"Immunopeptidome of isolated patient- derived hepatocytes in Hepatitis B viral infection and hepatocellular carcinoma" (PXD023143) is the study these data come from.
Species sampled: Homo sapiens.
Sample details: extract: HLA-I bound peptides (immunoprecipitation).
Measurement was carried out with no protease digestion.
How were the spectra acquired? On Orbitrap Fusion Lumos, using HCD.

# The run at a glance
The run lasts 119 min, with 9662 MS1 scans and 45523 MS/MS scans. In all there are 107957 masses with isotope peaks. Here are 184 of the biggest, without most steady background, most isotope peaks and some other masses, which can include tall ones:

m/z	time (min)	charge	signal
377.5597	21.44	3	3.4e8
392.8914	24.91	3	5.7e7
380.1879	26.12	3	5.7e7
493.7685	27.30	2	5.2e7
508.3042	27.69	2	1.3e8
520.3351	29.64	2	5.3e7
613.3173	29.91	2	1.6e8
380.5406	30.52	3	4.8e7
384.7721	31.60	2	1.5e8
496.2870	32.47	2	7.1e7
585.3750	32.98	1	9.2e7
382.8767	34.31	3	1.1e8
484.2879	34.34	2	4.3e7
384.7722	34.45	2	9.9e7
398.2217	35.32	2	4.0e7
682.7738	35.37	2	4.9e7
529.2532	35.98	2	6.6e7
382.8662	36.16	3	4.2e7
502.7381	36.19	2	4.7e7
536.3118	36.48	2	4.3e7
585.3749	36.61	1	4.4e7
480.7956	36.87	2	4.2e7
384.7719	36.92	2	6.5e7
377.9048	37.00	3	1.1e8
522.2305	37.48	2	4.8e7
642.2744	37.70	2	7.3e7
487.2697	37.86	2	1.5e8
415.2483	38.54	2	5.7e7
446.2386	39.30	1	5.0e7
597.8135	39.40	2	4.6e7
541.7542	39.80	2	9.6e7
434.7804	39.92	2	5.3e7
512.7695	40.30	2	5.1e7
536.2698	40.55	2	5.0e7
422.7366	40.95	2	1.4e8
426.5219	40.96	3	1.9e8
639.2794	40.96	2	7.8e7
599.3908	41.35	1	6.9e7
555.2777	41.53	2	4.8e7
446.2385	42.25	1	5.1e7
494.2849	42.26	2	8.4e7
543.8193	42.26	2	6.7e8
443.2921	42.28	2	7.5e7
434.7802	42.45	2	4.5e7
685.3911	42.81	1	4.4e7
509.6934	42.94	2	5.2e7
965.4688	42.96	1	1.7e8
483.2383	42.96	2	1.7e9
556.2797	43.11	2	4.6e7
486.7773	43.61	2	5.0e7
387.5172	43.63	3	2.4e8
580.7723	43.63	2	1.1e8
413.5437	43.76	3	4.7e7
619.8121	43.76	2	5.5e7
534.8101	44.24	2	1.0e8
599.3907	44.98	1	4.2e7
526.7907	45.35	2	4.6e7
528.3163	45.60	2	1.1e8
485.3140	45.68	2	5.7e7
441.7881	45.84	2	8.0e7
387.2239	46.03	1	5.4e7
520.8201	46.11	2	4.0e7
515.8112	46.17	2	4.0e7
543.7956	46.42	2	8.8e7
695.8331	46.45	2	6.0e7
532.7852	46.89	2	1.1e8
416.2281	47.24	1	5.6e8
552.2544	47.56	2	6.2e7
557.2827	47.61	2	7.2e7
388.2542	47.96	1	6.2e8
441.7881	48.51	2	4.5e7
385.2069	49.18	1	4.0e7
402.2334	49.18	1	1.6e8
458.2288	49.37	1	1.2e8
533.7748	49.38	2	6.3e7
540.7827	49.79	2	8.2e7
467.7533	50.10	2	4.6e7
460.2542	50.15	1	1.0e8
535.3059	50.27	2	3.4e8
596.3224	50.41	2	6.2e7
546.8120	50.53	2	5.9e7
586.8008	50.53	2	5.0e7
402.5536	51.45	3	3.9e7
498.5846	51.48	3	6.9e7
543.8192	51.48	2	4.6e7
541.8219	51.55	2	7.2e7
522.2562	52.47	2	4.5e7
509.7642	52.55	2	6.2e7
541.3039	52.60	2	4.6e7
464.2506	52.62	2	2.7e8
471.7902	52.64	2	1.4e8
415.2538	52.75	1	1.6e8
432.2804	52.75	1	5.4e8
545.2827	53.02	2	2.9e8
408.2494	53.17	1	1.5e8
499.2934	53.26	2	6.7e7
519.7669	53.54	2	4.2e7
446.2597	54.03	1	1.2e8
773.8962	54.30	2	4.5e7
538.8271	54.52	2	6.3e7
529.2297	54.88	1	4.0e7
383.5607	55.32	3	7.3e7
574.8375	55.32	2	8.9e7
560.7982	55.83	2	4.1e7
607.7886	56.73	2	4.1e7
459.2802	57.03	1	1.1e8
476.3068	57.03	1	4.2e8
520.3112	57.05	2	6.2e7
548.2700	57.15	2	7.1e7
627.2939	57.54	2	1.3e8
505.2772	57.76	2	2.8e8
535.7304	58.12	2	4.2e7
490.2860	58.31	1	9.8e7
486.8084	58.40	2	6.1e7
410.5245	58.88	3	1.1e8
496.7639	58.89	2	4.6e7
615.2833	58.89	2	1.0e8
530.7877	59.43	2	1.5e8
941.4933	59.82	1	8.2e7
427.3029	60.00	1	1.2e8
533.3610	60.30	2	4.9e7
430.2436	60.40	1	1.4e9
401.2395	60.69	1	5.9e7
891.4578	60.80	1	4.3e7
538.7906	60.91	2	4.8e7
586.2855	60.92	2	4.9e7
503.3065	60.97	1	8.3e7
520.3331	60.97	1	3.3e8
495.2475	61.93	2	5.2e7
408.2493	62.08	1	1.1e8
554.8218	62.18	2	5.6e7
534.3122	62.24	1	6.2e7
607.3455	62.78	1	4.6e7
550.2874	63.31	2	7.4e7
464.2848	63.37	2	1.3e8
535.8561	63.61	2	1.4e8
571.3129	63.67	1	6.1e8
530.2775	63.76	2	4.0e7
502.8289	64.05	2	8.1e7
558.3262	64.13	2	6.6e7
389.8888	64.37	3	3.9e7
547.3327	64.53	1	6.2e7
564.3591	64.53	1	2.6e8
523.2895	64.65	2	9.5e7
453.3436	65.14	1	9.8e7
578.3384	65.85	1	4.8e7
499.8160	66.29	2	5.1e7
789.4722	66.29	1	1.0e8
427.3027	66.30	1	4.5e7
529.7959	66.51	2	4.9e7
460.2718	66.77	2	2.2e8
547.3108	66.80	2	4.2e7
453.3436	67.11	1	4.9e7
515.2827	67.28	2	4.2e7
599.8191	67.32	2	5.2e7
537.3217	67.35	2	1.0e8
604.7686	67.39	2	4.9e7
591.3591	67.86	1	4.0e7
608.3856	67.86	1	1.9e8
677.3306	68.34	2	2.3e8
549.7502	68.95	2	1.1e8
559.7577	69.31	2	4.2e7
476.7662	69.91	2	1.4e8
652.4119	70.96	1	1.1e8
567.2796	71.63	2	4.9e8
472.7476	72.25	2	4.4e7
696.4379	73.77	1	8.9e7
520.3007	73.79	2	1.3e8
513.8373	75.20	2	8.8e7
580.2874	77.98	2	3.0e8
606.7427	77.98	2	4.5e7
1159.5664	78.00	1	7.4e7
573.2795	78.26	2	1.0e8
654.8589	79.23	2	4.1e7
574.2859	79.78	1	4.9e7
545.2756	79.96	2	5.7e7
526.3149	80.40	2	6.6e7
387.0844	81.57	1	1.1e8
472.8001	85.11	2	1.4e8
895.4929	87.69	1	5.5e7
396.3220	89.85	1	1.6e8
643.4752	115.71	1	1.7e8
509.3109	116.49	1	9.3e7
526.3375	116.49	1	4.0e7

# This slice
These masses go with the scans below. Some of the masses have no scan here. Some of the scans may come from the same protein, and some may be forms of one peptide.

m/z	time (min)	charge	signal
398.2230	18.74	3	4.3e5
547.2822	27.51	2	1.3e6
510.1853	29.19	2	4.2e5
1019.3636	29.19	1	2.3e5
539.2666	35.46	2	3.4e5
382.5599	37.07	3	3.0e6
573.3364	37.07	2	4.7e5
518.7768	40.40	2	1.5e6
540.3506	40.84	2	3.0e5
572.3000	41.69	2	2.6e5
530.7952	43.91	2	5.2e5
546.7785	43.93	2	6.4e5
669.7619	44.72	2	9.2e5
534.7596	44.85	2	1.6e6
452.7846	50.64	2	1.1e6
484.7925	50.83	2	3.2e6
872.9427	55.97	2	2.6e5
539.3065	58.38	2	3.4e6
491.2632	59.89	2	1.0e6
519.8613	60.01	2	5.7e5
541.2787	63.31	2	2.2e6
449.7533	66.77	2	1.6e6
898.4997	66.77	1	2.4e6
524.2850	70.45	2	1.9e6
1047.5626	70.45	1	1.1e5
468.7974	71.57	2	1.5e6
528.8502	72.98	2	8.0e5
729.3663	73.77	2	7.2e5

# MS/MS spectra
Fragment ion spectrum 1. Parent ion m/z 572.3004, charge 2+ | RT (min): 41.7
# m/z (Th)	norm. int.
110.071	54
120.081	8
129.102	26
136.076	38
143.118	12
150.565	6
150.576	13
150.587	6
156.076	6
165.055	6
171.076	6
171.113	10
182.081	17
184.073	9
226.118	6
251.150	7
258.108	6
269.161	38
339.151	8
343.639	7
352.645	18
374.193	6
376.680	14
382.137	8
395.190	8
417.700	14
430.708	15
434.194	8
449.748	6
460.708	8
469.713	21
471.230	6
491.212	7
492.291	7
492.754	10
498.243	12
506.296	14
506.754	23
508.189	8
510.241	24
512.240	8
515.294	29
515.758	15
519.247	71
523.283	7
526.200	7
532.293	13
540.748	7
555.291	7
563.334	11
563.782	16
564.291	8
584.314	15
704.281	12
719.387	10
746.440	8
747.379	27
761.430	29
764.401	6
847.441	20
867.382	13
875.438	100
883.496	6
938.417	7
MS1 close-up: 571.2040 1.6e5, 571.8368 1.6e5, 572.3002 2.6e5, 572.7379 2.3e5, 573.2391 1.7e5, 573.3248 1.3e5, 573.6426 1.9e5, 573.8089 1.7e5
Assignment: NRAELYQHL - secure, 98%
Protein: Integrator complex subunit 13 (INTS13, Q9NVM9)
Labelled peaks:
ion	m/z
imm. H	110.071
imm. Y	136.076
y(2)-H2O	251.150
y(2)	269.161
b(6)^2+	374.193
b(4)	471.230
b(8)-NH3^2+	498.243
b(8)^2+	506.754
parent-NH3^2+	563.782
b(5)	584.314
a(6)	719.387
b(6)	747.379
a(7)	847.441
b(7)	875.438

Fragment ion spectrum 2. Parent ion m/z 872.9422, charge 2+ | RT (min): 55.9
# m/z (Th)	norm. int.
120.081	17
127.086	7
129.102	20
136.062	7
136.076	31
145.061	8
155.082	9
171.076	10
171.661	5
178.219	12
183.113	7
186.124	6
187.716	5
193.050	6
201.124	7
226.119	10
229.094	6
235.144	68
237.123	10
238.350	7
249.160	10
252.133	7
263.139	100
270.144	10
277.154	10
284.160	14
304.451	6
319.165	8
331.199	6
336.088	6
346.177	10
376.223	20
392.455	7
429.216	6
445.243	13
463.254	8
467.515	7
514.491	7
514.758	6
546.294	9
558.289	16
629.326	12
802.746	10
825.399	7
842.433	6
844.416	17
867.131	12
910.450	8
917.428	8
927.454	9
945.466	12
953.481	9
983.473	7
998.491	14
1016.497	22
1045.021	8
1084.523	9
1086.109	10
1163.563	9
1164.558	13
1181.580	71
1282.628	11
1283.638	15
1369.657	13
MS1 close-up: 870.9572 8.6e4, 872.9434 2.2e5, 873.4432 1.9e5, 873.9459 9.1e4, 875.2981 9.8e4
Assignment: VYLSTPSSASKANTTAF - probable, 90%
Protein: CD2-associated protein (CD2AP, Q9Y5K6)
Labelled peaks:
ion	m/z
imm. F	120.081
imm. Y	136.076
int. LS-H2O	183.113
int. LS	201.124
a(2)	235.144
y(2)	237.123
int. YL-CO	249.160
b(2)	263.139
int. YL	277.154
b(3)	376.223
b(4)-H2O	445.243
b(4)	463.254
b(5)-H2O	546.294
int. PSSASK	558.289
y(11)	1084.523
y(12)-H2O	1163.563
y(12)-NH3	1164.558
y(12)	1181.580
y(13)	1282.628
y(13) 13C	1283.638
y(14)	1369.657

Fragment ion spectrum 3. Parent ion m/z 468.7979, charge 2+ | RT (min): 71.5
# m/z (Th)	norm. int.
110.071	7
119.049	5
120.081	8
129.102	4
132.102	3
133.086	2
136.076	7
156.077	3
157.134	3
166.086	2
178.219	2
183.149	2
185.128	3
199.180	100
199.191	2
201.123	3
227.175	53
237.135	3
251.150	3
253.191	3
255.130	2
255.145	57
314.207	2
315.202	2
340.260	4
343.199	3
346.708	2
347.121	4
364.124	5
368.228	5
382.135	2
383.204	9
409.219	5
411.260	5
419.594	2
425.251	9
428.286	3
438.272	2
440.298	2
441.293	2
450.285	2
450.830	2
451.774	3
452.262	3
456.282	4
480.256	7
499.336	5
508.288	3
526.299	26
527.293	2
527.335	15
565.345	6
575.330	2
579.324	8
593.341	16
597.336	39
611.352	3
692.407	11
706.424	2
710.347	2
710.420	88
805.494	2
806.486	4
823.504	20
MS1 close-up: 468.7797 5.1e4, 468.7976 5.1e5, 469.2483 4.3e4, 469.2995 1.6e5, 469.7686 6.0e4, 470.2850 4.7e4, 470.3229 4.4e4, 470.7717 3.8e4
Assignment: ILLATGLHV - secure, 99%
Protein: Retinoic acid receptor RXR-alpha (RXRA, P19793) (or a close relative)
Labelled peaks:
ion	m/z
imm. H	110.071
int. LA-CO	157.134
int. LA	185.128
a(2)	199.180
b(2)	227.175
y(2)-H2O	237.135
int. LH	251.150
y(2)	255.145
b(3)	340.260
int. LATG	343.199
y(7)-H2O^2+	346.708
y(3)	368.228
int. TGLH	409.219
y(4)	425.251
y(5)-H2O	508.288
y(5)	526.299
y(6)-H2O	579.324
y(6)	597.336
y(7)-H2O	692.407
y(7)	710.420
y(8)-H2O	805.494
y(8)	823.504

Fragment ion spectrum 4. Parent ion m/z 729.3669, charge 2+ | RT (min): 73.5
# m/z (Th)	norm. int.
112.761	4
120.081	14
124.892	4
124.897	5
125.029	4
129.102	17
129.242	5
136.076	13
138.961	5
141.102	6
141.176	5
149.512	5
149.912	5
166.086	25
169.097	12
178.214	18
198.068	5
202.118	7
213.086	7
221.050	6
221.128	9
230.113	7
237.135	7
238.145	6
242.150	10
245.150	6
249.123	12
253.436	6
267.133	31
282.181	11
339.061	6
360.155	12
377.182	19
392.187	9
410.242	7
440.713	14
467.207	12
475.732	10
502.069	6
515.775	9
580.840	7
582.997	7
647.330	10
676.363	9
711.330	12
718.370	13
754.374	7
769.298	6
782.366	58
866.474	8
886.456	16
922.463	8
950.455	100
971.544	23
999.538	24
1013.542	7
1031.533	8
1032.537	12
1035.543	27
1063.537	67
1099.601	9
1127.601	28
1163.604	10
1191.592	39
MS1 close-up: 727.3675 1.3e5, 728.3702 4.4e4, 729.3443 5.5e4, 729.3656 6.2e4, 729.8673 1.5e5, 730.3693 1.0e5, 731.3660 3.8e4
Assignment: RYM[+15.9949]PFAPAIQTF - secure, 99%
Protein: Ubiquitin-like modifier-activating enzyme 7 (UBA7, P41226)
Labelled peaks:
ion	m/z
imm. F	120.081
imm. Y	136.076
int. AP-CO	141.102
y(1)	166.086
int. AP	169.097
int. QT-CO	202.118
int. QT	230.113
int. IQ	242.150
y(2)-H2O	249.123
y(2)	267.133
int. PAI	282.181
y(3)-H2O	377.182
int. PAIQ	410.242
b(3)	467.207
b(8)^2+	475.732
b(5)-CH4SO	647.330
y(6)	676.363
b(5)	711.330
b(6)-CH4SO	718.370
a(6)	754.374
b(6)	782.366
b(8)-CH4SO	886.456
a(8)	922.463
b(8)	950.455
b(9)-CH4SO	999.538
a(9)	1035.543
b(9)	1063.537
b(10)-CH4SO	1127.601
a(10)	1163.604
b(10)	1191.592

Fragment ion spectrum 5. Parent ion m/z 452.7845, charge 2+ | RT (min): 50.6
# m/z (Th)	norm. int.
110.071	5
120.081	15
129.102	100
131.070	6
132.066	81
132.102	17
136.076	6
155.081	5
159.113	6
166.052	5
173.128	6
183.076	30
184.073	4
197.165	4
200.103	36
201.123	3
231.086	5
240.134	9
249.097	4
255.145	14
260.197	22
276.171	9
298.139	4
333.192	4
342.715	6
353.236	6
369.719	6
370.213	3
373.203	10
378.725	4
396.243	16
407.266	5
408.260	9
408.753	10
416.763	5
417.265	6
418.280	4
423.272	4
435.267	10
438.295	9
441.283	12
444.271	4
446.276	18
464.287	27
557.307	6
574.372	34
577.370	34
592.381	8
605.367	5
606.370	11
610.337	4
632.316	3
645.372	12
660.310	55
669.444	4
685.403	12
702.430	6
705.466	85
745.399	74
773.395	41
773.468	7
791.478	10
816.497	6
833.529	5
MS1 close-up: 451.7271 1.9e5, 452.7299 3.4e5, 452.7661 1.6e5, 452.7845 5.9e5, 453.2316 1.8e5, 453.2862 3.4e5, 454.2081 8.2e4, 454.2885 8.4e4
Assignment: AQKLGFKI - secure, 99%
Protein: Zinc finger CCCH domain-containing protein 7A (ZC3H7A, Q8IWR0)
Labelled peaks:
ion	m/z
imm. F	120.081
y(1)	132.102
b(2)-NH3	183.076
b(2)	200.103
y(2)	260.197
int. GFK	333.192
y(6)^2+	353.236
b(7)-NH3^2+	378.725
y(3)	407.266
y(7)-NH3^2+	408.753
y(7)^2+	417.265
b(4)-H2O	423.272
b(4)	441.283
parent-NH3^2+	444.271
y(4)-H2O	446.276
y(4)	464.287
y(5)	577.370
b(6)	645.372
y(6)	705.466
b(7)	773.468
y(7)-NH3	816.497
y(7)	833.529

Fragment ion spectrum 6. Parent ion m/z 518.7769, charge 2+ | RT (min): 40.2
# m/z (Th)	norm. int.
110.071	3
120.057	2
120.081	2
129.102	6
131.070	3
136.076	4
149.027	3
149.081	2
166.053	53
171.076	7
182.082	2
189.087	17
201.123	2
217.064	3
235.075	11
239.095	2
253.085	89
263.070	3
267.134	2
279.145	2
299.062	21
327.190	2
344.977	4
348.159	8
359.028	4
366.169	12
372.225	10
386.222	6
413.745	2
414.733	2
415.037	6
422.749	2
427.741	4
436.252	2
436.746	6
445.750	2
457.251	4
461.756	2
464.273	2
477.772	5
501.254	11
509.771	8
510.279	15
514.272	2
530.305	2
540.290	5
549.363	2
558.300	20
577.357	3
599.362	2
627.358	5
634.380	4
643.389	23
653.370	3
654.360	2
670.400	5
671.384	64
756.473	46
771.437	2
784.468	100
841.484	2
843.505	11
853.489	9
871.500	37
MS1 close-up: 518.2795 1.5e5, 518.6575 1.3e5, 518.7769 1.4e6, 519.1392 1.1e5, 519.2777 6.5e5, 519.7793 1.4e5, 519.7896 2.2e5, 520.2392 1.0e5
Assignment: RQTATILSM[+15.9949] - secure, 98%
Protein: GTP-binding protein 1 (GTPBP1, O00178)
Labelled peaks:
ion	m/z
y(1)	166.053
y(2)-CH4SO	189.087
int. LS	201.123
y(2)-H2O	235.075
y(2)	253.085
b(6)-H2O^2+	327.190
y(3)-H2O	348.159
y(3)	366.169
b(8)-NH3^2+	427.741
b(8)^2+	436.252
b(4)	457.251
parent-H2O^2+	509.771
a(5)	530.305
b(5)-H2O	540.290
b(5)	558.300
a(6)	643.389
b(6)-H2O	653.370
b(6)-NH3	654.360
b(6)	671.384
a(7)	756.473
b(7)	784.468
a(8)	843.505
b(8)-H2O	853.489
b(8)	871.500

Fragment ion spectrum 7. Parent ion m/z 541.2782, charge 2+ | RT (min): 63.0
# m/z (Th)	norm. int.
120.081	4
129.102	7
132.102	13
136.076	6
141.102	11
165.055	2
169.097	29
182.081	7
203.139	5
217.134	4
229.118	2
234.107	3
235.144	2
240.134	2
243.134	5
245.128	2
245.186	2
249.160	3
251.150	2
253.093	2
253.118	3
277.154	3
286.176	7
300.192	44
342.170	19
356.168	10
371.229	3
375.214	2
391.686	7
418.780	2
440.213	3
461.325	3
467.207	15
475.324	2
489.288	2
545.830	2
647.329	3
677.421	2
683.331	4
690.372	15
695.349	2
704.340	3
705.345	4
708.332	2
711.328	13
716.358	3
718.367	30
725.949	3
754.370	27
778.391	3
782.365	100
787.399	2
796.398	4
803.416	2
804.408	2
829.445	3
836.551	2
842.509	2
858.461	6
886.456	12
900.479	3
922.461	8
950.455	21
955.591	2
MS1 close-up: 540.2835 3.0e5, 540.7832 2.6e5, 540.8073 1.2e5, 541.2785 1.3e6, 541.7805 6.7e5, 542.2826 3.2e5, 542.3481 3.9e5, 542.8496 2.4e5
Relative to scan 4, this peptide measures about 376.18 Da lighter. Recurring here: that scan's b(3), b(5), b(6) and b(8). Moved by the same mass: that scan's y(6) to 300.192 (y(3) here).
Assignment: RYM[+15.9949]PFAPAI - secure, 99%
Protein: Ubiquitin-like modifier-activating enzyme 7 (UBA7, P41226)
Labelled peaks:
ion	m/z
imm. F	120.081
y(1)	132.102
imm. Y	136.076
int. AP-CO	141.102
int. AP	169.097
y(2)	203.139
int. PF-CO	217.134
int. APA	240.134
int. PF	245.128
y(3)	300.192
b(5)^2+	356.168
y(4)	371.229
b(6)^2+	391.686
b(7)^2+	440.213
b(3)	467.207
b(5)-CH4SO	647.329
a(5)	683.331
b(5)	711.328
b(6)-CH4SO	718.367
a(6)	754.370
b(6)	782.365
b(8)-CH4SO	886.456
a(8)	922.461
b(8)	950.455

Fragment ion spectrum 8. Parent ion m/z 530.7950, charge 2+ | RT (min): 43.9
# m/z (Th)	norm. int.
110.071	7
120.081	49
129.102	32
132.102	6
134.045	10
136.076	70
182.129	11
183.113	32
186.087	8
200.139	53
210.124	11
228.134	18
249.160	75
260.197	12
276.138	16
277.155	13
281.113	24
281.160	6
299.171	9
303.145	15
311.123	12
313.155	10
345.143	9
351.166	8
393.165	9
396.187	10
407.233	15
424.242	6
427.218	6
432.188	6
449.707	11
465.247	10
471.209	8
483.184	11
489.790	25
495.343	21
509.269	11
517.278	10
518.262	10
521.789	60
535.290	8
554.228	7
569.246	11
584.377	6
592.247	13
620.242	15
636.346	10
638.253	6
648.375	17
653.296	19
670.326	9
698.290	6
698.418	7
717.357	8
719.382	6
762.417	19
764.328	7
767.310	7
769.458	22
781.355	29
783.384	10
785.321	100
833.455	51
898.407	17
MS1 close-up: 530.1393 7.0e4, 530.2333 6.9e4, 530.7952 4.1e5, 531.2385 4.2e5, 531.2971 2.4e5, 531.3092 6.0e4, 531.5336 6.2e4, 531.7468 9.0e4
Assignment: QVANLQM[+15.9949]KI - secure, 99%
Protein: Cytoplasmic dynein 1 heavy chain 1 (DYNC1H1, Q14204)
Labelled peaks:
ion	m/z
y(1)	132.102
a(2)	200.139
b(2)-H2O	210.124
b(2)	228.134
y(2)	260.197
b(3)-H2O	281.160
b(3)	299.171
b(4)-NH3	396.187
y(3)	407.233
b(8)^2+	465.247
b(5)-NH3	509.269
y(4)-H2O	517.278
y(4)-NH3	518.262
parent-H2O^2+	521.789
y(4)	535.290
y(5)-CH4SO	584.377
b(6)-H2O	636.346
y(5)	648.375
y(6)-CH4SO	698.418
y(6)	762.417
y(7)-CH4SO	769.458
b(7)-H2O	783.384
y(7)	833.455
Probably co-isolated: YISEHEHF, charge 2, m/z 531.24; its peaks: b(2) 277.155, y(2) 303.145, y(3) 432.188, y(4) 569.246, y(5) 698.290, y(6) 785.321, y(7) 898.407

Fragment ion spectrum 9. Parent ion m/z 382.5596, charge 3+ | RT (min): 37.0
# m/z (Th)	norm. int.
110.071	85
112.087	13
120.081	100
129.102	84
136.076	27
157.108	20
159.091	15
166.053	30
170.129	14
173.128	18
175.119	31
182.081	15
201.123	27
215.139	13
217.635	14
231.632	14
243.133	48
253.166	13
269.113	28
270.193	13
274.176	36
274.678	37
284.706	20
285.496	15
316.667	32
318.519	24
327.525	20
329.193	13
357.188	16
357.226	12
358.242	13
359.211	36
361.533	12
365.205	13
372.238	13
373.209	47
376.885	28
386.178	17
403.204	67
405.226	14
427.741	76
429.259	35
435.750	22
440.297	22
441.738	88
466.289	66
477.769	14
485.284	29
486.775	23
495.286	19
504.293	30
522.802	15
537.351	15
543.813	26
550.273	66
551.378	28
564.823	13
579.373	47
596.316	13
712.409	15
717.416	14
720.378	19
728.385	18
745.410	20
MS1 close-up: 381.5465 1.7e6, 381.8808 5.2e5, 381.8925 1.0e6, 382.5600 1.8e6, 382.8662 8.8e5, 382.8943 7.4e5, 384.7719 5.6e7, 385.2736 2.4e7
Assignment: RRIGLFNNR - secure, 99%
Protein: Glycogen [starch] synthase, liver (GYS2, P54840)
Labelled peaks:
ion	m/z
imm. R-NH3	112.087
imm. F	120.081
b(2)^2+	157.108
y(1)	175.119
b(6)^2+	372.238
parent-NH3^3+	376.885
y(3)-NH3	386.178
y(3)	403.204
b(7)^2+	429.259
int. RIGL	440.297
b(4)-NH3	466.289
b(8)-NH3^2+	477.769
y(8)-NH3^2+	486.775
y(8)^2+	495.286
y(4)	550.273
b(5)-NH3	579.373
y(6)	720.378

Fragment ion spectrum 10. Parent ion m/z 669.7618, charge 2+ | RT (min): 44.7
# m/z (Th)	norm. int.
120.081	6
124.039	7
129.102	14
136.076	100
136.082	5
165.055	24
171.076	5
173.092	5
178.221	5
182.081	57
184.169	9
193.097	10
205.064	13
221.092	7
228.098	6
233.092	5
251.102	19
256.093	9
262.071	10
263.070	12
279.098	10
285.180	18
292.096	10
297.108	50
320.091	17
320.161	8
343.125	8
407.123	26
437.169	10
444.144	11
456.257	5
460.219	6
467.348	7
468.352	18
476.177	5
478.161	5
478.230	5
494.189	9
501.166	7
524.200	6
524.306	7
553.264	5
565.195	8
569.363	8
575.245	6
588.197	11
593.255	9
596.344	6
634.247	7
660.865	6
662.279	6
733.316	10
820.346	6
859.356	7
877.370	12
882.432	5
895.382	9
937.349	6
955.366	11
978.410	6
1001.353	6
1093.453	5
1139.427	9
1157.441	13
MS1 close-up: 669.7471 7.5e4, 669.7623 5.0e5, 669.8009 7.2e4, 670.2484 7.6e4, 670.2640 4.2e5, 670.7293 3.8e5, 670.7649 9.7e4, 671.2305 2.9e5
Assignment: VGYGTDSASGM[+15.9949]DY - secure, 99%
Protein: Dipeptidyl peptidase 1 (CTSC, P53634)
Labelled peaks:
ion	m/z
a(2)	129.102
imm. Y	136.076
y(1)	182.081
int. GY-CO	193.097
int. GM[+15.9949]	205.064
int. GY	221.092
int. M[+15.9949]D	263.070
y(2)-H2O	279.098
int. SGM[+15.9949]	292.096
y(2)	297.108
int. GM[+15.9949]D	320.091
b(3)	320.161
int. SGM[+15.9949]D	407.123
y(4)-CH4SO	437.169
y(3)	444.144
b(5)-H2O	460.219
b(5)	478.230
y(4)	501.166
y(5)-CH4SO	524.200
b(6)-H2O	575.245
y(5)	588.197
b(6)	593.255
b(7)-H2O	662.279
b(8)-H2O	733.316
b(9)-H2O	820.346
b(10)-H2O	877.370
b(10)	895.382
y(10)-CH4SO	955.366
y(10)-H2O	1001.353
b(12)-H2O	1139.427
b(12)	1157.441

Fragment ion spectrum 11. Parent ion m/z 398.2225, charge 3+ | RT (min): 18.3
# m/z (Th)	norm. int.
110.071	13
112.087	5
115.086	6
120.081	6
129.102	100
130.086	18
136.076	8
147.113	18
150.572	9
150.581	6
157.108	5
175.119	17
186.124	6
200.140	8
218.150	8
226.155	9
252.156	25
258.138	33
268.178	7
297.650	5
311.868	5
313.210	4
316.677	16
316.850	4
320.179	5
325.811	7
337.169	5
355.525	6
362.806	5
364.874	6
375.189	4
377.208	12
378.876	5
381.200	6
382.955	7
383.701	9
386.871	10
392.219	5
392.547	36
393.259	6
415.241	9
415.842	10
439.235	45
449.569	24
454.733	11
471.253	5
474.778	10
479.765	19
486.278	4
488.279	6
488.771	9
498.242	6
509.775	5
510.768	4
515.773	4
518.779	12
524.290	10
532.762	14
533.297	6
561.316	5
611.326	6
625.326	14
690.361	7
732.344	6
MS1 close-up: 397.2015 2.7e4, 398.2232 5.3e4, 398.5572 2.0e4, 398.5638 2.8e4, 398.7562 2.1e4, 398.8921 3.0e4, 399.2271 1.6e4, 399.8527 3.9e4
Assignment: KRFEEATRR - secure, 99%
Protein: Unconventional myosin-If (MYO1F, O00160)
Labelled peaks:
ion	m/z
imm. R-NH3	112.087
imm. F	120.081
y(1)-H2O	157.108
y(1)	175.119
y(4)^2+	252.156
b(2)-NH3	268.178
y(2)-H2O	313.210
y(5)^2+	316.677
b(5)-NH3^2+	337.169
y(8)^3+	355.525
b(6)^2+	381.200
parent-H2O^3+	392.219
parent-NH3^3+	392.547
b(3)-NH3	415.241
y(7)^2+	454.733
y(4)-NH3	486.278
b(8)^2+	509.775
b(4)	561.316
b(5)	690.361

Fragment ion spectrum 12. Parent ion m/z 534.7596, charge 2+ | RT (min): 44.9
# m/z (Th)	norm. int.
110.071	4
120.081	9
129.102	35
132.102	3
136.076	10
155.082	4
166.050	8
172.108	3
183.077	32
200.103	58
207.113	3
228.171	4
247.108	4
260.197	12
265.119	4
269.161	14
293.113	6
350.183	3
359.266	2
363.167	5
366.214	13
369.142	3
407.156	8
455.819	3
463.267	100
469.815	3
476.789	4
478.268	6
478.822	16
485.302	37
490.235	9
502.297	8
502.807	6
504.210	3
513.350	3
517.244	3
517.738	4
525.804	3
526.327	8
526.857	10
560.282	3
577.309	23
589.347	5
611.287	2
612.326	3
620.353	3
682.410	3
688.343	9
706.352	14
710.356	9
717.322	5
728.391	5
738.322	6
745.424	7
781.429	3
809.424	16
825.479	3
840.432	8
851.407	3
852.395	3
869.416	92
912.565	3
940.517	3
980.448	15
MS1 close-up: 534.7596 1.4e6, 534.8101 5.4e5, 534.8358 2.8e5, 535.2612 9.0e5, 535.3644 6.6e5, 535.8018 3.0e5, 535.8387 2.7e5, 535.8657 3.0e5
Assignment: AQYENPPHI - secure, 99%
Protein: Unconventional myosin-If (MYO1F, O00160) (or a close relative)
Labelled peaks:
ion	m/z
imm. H	110.071
y(1)	132.102
imm. Y	136.076
a(2)	172.108
b(2)-NH3	183.077
b(2)	200.103
int. YE-CO	265.119
y(2)	269.161
int. YE	293.113
b(3)	363.167
y(3)	366.214
int. YEN	407.156
y(4)	463.267
y(8)-H2O^2+	490.235
int. YENP	504.210
y(5)-NH3	560.282
y(5)	577.309
y(6)-H2O	688.343
y(6)	706.352
y(7)-H2O	851.407
y(7)-NH3	852.395
y(7)	869.416
y(8)-NH3	980.448

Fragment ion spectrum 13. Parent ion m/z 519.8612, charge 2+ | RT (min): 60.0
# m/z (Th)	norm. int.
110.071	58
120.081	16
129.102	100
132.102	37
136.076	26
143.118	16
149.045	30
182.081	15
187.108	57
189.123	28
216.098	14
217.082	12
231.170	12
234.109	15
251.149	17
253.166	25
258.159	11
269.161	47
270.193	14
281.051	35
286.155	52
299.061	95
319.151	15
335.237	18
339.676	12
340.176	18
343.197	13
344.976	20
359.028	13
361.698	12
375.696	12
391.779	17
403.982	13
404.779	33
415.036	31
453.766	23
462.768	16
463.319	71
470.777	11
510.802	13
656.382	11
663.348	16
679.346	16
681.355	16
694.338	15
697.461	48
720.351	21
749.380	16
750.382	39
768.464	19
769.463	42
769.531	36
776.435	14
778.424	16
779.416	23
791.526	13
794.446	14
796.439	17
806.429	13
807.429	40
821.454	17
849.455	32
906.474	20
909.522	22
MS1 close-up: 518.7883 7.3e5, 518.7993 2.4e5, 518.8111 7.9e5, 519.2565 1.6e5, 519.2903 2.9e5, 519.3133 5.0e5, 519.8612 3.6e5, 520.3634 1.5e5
Assignment: LRAVIVRVL - probable, 90%
Protein: Cytoplasmic dynein 1 heavy chain 1 (DYNC1H1, Q14204)
Labelled peaks:
ion	m/z
y(1)	132.102
y(2)	231.170
b(2)-NH3	253.166
b(2)	270.193
b(7)^2+	404.779
y(8)^2+	463.319
y(7)	769.531
b(7)-NH3	791.526

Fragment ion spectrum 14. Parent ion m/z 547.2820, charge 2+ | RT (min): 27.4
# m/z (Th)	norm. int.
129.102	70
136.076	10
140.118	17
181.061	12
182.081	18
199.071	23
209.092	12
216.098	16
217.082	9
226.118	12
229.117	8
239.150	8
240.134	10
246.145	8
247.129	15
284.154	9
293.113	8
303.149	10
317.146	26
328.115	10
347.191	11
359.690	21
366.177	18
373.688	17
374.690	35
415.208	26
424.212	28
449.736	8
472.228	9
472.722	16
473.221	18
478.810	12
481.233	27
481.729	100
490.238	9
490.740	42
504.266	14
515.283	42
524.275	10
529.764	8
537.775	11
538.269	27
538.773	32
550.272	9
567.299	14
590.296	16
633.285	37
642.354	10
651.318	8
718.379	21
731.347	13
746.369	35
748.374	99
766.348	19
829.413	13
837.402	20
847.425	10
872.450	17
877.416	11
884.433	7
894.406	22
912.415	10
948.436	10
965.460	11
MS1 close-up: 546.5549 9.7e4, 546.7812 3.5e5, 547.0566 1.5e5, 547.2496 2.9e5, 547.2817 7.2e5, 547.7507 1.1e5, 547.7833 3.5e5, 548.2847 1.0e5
Assignment: KQM[+15.9949]SVKEDL - secure, 99%
Protein: Cytoplasmic dynein 1 heavy chain 1 (DYNC1H1, Q14204)
Labelled peaks:
ion	m/z
y(2)-H2O	229.117
b(2)-H2O	239.150
b(2)-NH3	240.134
y(2)	247.129
b(4)-H2O	473.221
b(8)^2+	481.729
y(4)	504.266
parent-CH4SO^2+	515.283
parent-NH3^2+	538.773
b(5)	590.296
y(7)	837.402
y(8)-NH3	948.436
y(8)	965.460

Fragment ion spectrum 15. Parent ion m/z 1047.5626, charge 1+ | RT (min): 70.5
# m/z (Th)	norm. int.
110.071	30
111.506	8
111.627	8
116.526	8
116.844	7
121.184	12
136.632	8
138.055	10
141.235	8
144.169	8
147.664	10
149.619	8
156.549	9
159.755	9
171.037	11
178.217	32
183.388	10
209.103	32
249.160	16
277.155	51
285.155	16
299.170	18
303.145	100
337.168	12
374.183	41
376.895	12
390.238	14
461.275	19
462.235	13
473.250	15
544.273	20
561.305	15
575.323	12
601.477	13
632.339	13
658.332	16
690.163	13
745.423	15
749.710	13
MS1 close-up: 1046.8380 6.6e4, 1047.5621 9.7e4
Assignment: LYIANVAHF - secure, 99%
Protein: Glucose-6-phosphate exchanger SLC37A2 (SLC37A2, Q8TED4)
Labelled peaks:
ion	m/z
imm. H	110.071
int. AH	209.103
a(2)	249.160
b(2)	277.155
int. ANV	285.155
int. IAN	299.170
y(2)	303.145
y(3)	374.183
b(3)	390.238
b(4)	461.275
int. YIAN	462.235
y(4)	473.250
b(5)	575.323
y(6)	658.332
b(7)	745.423

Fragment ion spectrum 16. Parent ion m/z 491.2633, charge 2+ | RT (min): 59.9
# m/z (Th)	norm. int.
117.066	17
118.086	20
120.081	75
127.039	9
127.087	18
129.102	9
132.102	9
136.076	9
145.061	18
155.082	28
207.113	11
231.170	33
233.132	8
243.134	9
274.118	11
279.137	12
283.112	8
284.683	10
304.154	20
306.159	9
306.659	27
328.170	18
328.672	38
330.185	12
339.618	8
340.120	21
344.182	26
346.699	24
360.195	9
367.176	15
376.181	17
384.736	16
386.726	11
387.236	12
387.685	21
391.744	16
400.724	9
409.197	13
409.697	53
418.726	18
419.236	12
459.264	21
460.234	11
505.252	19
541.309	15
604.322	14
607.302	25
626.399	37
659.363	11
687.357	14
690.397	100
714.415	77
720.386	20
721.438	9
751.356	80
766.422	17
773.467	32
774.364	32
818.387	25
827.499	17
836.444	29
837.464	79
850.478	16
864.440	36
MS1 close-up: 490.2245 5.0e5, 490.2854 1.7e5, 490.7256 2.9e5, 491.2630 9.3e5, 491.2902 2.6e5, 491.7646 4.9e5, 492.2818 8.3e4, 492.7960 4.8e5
Assignment: GSFGRVM[+15.9949]LV - secure, 99%
Protein: cAMP-dependent protein kinase catalytic subunit alpha (PRKACA, P17612) (or a close relative)
Labelled peaks:
ion	m/z
a(2)	117.066
y(1)	118.086
imm. F	120.081
b(2)	145.061
y(2)	231.170
b(3)-H2O	274.118
y(3)-H2O	360.195
b(7)-H2O^2+	367.176
b(7)^2+	376.181
y(7)-CH4SO^2+	387.236
y(7)^2+	419.236
y(4)-H2O	459.264
int. GRVM[+15.9949]	460.234
b(5)	505.252
b(6)	604.322
y(6)-CH4SO	626.399
b(7)-CH4SO	687.357
y(6)	690.397
b(7)	751.356
y(7)-CH4SO	773.467
a(8)	836.444
y(7)	837.464
b(8)	864.440

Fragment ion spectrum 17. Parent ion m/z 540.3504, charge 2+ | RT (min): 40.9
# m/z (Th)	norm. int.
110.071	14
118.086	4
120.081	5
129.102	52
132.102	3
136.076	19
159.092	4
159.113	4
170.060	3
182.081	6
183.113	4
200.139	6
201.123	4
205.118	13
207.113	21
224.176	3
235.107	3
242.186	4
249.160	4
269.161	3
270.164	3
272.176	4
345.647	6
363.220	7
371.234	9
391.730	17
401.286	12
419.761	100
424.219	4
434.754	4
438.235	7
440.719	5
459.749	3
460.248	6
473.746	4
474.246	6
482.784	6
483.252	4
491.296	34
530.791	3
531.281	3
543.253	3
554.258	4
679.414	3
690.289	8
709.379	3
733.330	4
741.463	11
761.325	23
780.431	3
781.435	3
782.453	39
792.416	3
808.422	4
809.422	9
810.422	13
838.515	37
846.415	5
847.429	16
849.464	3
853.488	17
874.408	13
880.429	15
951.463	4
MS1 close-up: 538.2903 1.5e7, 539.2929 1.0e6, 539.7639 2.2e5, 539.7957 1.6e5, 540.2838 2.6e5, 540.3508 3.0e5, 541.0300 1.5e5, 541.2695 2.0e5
Assignment: KLPPKDLRI - secure, 99%
Protein: Probable ATP-dependent RNA helicase DDX6 (DDX6, P26196)
Labelled peaks:
ion	m/z
y(1)	132.102
b(2)-H2O	224.176
b(2)	242.186
y(6)^2+	371.234
y(3)	401.286
y(7)^2+	419.761
int. PPKD	438.235
b(6)	679.414
y(6)	741.463
y(7)	838.515

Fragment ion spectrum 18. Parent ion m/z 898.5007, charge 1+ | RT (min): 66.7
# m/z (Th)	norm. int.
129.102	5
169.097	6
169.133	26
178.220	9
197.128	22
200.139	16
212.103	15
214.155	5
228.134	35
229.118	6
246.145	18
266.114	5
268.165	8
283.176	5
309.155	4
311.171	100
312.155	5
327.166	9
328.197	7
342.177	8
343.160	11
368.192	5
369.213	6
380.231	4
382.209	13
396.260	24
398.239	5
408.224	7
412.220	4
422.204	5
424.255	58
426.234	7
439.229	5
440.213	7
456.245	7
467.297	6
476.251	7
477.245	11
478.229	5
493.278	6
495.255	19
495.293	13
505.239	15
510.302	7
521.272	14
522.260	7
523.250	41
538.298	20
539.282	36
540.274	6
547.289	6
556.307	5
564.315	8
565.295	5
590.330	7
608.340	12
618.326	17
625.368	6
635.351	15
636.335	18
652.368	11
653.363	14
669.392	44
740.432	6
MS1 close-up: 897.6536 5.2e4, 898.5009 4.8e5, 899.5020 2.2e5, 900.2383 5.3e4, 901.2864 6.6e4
Assignment: GTAPVNLNI - secure, 99%
Protein: Pre-mRNA 3'-end-processing factor FIP1 (FIP1L1, Q6UN15)
Labelled peaks:
ion	m/z
y(2)-H2O	228.134
y(2)	246.145
int. APV	268.165
b(4)-H2O	309.155
int. PVN	311.171
b(4)	327.166
int. NLN	342.177
int. TAPV	369.213
int. APVN	382.209
a(5)	398.239
b(5)-H2O	408.224
int. PVNL	424.255
b(5)	426.234
y(4)-NH3	456.245
b(6)-NH3	523.250
int. PVNLN	538.298
b(6)	540.274
a(7)	625.368
b(7)-H2O	635.351
b(7)-NH3	636.335
y(6)-NH3	652.368
b(7)	653.363
y(6)	669.392
y(7)	740.432

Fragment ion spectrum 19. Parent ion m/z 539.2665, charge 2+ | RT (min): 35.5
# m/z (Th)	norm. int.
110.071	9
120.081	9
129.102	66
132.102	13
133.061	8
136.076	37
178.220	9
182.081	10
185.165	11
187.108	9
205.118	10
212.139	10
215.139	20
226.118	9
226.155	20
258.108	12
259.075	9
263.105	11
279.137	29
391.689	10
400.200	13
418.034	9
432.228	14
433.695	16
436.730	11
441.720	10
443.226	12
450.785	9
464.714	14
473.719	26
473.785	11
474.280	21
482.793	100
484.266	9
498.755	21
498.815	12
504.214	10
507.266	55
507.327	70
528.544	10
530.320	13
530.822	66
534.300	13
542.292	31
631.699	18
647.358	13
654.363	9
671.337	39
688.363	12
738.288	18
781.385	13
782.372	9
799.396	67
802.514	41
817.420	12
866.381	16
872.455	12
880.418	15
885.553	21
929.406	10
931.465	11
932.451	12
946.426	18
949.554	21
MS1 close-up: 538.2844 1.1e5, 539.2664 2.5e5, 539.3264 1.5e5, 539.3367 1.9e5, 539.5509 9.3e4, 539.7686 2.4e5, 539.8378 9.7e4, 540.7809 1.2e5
Assignment: KANEVEQM[+15.9949]I - secure, 99%
Protein: Cytoplasmic dynein 1 heavy chain 1 (DYNC1H1, Q14204)
Labelled peaks:
ion	m/z
y(1)	132.102
y(2)-CH4SO	215.139
y(2)	279.137
b(7)-NH3^2+	391.689
b(7)^2+	400.200
b(4)	443.226
b(8)-H2O^2+	464.714
b(8)^2+	473.719
int. VEQM[+15.9949]	504.214
parent-CH4SO^2+	507.266
b(5)	542.292
b(6)	671.337
b(7)-H2O	781.385
b(7)-NH3	782.372
b(7)	799.396
b(8)-NH3	929.406
b(8)	946.426

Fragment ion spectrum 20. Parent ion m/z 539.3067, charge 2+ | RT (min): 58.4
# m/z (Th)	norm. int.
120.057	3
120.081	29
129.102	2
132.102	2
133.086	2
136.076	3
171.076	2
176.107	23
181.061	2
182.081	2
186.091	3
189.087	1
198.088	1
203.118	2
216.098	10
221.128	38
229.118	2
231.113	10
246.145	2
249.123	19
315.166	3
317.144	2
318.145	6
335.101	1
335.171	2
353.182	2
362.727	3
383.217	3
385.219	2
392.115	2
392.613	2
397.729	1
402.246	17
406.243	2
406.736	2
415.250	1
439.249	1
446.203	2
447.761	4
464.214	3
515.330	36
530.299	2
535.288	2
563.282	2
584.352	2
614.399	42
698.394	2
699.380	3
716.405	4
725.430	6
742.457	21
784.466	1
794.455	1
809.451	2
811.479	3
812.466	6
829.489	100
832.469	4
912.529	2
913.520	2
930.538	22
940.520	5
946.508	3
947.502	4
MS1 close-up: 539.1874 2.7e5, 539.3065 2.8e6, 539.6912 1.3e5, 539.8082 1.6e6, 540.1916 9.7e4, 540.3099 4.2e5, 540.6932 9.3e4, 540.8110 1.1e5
Assignment: FTSQVIRNL - secure, 99%
Protein: Cytoplasmic dynein 1 heavy chain 1 (DYNC1H1, Q14204)
Labelled peaks:
ion	m/z
imm. F	120.081
y(1)	132.102
int. TS-H2O	171.076
int. TS	189.087
int. SQ-H2O	198.088
int. SQ	216.098
a(2)	221.128
y(2)-NH3	229.118
b(2)-H2O	231.113
y(2)	246.145
b(2)	249.123
int. SQV	315.166
int. TSQ	317.144
b(3)-H2O	318.145
y(3)-NH3	385.219
y(3)	402.246
y(7)-H2O^2+	406.243
y(7)-NH3^2+	406.736
y(7)^2+	415.250
b(4)-H2O	446.203
b(4)	464.214
y(4)	515.330
parent-H2O^2+	530.299
a(5)	535.288
b(5)	563.282
y(5)	614.399
y(6)-NH3	725.430
y(6)	742.457
y(7)-H2O	811.479
y(7)-NH3	812.466
y(7)	829.489
b(7)	832.469
y(8)-H2O	912.529
y(8)	930.538
b(8)	946.508

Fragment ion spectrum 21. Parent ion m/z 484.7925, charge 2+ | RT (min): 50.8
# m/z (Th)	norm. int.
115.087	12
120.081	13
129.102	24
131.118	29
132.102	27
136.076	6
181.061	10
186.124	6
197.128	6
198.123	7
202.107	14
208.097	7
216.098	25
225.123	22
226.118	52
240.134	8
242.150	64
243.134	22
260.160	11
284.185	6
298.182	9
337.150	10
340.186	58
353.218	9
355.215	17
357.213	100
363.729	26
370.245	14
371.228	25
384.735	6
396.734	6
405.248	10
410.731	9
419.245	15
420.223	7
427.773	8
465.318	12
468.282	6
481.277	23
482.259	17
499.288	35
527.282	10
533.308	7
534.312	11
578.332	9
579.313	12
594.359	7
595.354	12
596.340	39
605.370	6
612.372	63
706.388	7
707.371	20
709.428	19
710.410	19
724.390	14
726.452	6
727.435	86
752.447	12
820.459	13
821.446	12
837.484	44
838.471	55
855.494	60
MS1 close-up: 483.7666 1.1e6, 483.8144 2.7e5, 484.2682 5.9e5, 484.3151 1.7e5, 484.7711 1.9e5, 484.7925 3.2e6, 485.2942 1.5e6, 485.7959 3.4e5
Assignment: GALKEPLQL - probable, 90%; else IQKLEPQI - outside chance, 5%
Labelled peaks (first sequence):
ion	m/z
y(1)	132.102
b(3)	242.150
y(2)-NH3	243.134
y(2)	260.160
int. EPL	340.186
b(4)-NH3	353.218
b(7)^2+	355.215
b(4)	370.245
int. LKE	371.228
b(8)-NH3^2+	410.731
b(8)^2+	419.245
int. LKEP	468.282
b(5)-H2O	481.277
b(5)-NH3	482.259
b(5)	499.288
b(6)-H2O	578.332
b(6)-NH3	579.313
b(6)	596.340
b(7)	709.428
y(6)-NH3	710.410
y(6)	727.435
b(8)-NH3	820.459
b(8)	837.484

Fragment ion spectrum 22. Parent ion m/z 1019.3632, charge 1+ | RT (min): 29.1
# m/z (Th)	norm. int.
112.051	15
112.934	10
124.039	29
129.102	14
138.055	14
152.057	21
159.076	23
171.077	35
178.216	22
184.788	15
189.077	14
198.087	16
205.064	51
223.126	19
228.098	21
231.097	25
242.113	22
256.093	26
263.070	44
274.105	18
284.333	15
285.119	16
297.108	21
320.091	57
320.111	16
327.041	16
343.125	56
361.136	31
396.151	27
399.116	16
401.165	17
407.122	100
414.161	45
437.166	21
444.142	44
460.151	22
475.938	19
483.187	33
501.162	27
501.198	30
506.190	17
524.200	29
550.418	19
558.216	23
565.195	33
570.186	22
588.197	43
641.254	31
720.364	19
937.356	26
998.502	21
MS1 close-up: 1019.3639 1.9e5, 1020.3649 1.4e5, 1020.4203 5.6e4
Relative to scan 10, the neutral mass is about 319.15 Da lighter. The peaks in common include that scan's y(2), y(3), y(4) and y(5). Shifted by that mass: scan 10's b(5) to 159.076 (b(2) here), b(6) to 274.105 (b(3) here).
Assignment: GTDSASGM[+15.9949]DY - secure, 99%
Protein: Dipeptidyl peptidase 1 (CTSC, P53634)
Labelled peaks:
ion	m/z
b(2)	159.076
b(3)	274.105
y(2)	297.108
int. GM[+15.9949]D	320.091
b(4)	361.136
int. SGM[+15.9949]D	407.122
b(5)-H2O	414.161
y(4)-CH4SO	437.166
y(3)	444.142
y(4)	501.162
b(6)-H2O	501.198
y(5)-CH4SO	524.200
b(7)-H2O	558.216
y(5)-H2O	570.186
y(5)	588.197

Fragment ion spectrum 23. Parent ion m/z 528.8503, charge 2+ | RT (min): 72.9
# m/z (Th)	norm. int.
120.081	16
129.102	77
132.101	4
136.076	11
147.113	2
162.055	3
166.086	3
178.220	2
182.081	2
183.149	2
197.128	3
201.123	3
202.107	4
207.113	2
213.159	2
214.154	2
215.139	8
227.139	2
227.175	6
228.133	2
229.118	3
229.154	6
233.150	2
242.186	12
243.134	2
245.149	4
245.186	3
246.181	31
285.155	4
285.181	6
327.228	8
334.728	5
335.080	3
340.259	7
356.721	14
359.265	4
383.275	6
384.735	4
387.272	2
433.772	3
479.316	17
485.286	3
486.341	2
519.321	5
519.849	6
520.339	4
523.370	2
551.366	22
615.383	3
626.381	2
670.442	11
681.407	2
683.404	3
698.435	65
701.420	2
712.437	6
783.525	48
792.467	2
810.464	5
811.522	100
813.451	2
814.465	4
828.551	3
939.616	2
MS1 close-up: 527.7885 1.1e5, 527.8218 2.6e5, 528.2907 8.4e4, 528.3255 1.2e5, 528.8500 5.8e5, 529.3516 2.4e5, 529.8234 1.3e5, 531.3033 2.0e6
Assignment: RLLPAFLKV - secure, 98%
Protein: DNA-directed RNA polymerase III subunit RPC2 (POLR3B, Q9NW08)
Labelled peaks:
ion	m/z
imm. F	120.081
int. LL	227.175
y(2)-NH3	229.154
int. LK	242.186
y(2)	246.181
y(3)	359.265
b(3)	383.275
parent-H2O^2+	519.849
parent-NH3^2+	520.339
a(5)	523.370
b(5)	551.366
a(6)	670.442
b(6)-NH3	681.407
b(6)	698.435
a(7)	783.525
b(7)	811.522
b(8)	939.616

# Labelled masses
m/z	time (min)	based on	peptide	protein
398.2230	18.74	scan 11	KRFEEATRR	MYO1F
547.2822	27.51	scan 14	KQM[+15.9949]SVKEDL	DYNC1H1
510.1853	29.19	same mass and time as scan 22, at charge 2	GTDSASGM[+15.9949]DY	CTSC
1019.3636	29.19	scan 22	GTDSASGM[+15.9949]DY	CTSC
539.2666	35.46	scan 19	KANEVEQM[+15.9949]I	DYNC1H1
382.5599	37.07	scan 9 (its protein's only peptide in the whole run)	RRIGLFNNR	GYS2 (rests on one peptide)
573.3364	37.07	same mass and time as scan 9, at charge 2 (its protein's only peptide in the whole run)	RRIGLFNNR	GYS2 (rests on one peptide)
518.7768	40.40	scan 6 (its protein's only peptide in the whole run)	RQTATILSM[+15.9949]	GTPBP1 (rests on one peptide)
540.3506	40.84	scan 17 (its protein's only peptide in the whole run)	KLPPKDLRI	DDX6 (rests on one peptide)
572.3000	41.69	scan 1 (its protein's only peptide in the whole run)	NRAELYQHL	INTS13 (rests on one peptide)
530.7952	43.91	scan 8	QVANLQM[+15.9949]KI	DYNC1H1
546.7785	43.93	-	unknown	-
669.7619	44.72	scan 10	VGYGTDSASGM[+15.9949]DY	CTSC
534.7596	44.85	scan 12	AQYENPPHI	MYO1F (or a close relative)
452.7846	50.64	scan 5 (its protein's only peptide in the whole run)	AQKLGFKI	ZC3H7A (rests on one peptide)
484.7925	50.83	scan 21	GALKEPLQL	-
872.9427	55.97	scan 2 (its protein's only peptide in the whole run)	VYLSTPSSASKANTTAF	CD2AP (rests on one peptide)
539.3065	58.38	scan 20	FTSQVIRNL	DYNC1H1
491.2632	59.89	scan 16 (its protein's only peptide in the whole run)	GSFGRVM[+15.9949]LV	PRKACA (or a close relative) (rests on one peptide)
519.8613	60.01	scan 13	LRAVIVRVL	DYNC1H1
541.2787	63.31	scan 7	RYM[+15.9949]PFAPAI	UBA7
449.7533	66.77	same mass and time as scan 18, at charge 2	GTAPVNLNI	FIP1L1
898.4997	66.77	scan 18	GTAPVNLNI	FIP1L1
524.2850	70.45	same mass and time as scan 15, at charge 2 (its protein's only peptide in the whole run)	LYIANVAHF	SLC37A2 (rests on one peptide)
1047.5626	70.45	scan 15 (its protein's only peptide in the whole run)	LYIANVAHF	SLC37A2 (rests on one peptide)
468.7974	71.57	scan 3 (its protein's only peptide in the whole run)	ILLATGLHV	RXRA (or a close relative) (rests on one peptide)
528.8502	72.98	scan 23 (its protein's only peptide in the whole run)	RLLPAFLKV	POLR3B (rests on one peptide)
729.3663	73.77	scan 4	RYM[+15.9949]PFAPAIQTF	UBA7

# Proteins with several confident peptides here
- Scans 4 and 7: 2 peptides of Ubiquitin-like modifier-activating enzyme 7 (UBA7, P41226). These scans cover residues 895-906 of its 1012 residues.
- Scans 8, 13, 14, 19 and 20: 5 peptides of Cytoplasmic dynein 1 heavy chain 1 (DYNC1H1, Q14204). These scans cover residues 476-484, 1235-1243, 3054-3062, 3274-3282 and 3429-3437 of its 4646 residues.
- Scans 10 and 22: 2 peptides of Dipeptidyl peptidase 1 (CTSC, P53634). These scans cover residues 410-422 of its 463 residues.
- Scans 11 and 12: 2 peptides of Unconventional myosin-If (MYO1F, O00160). These scans cover residues 78-86 and 857-865 of its 1098 residues. 1 of the peptides could also come from a close relative.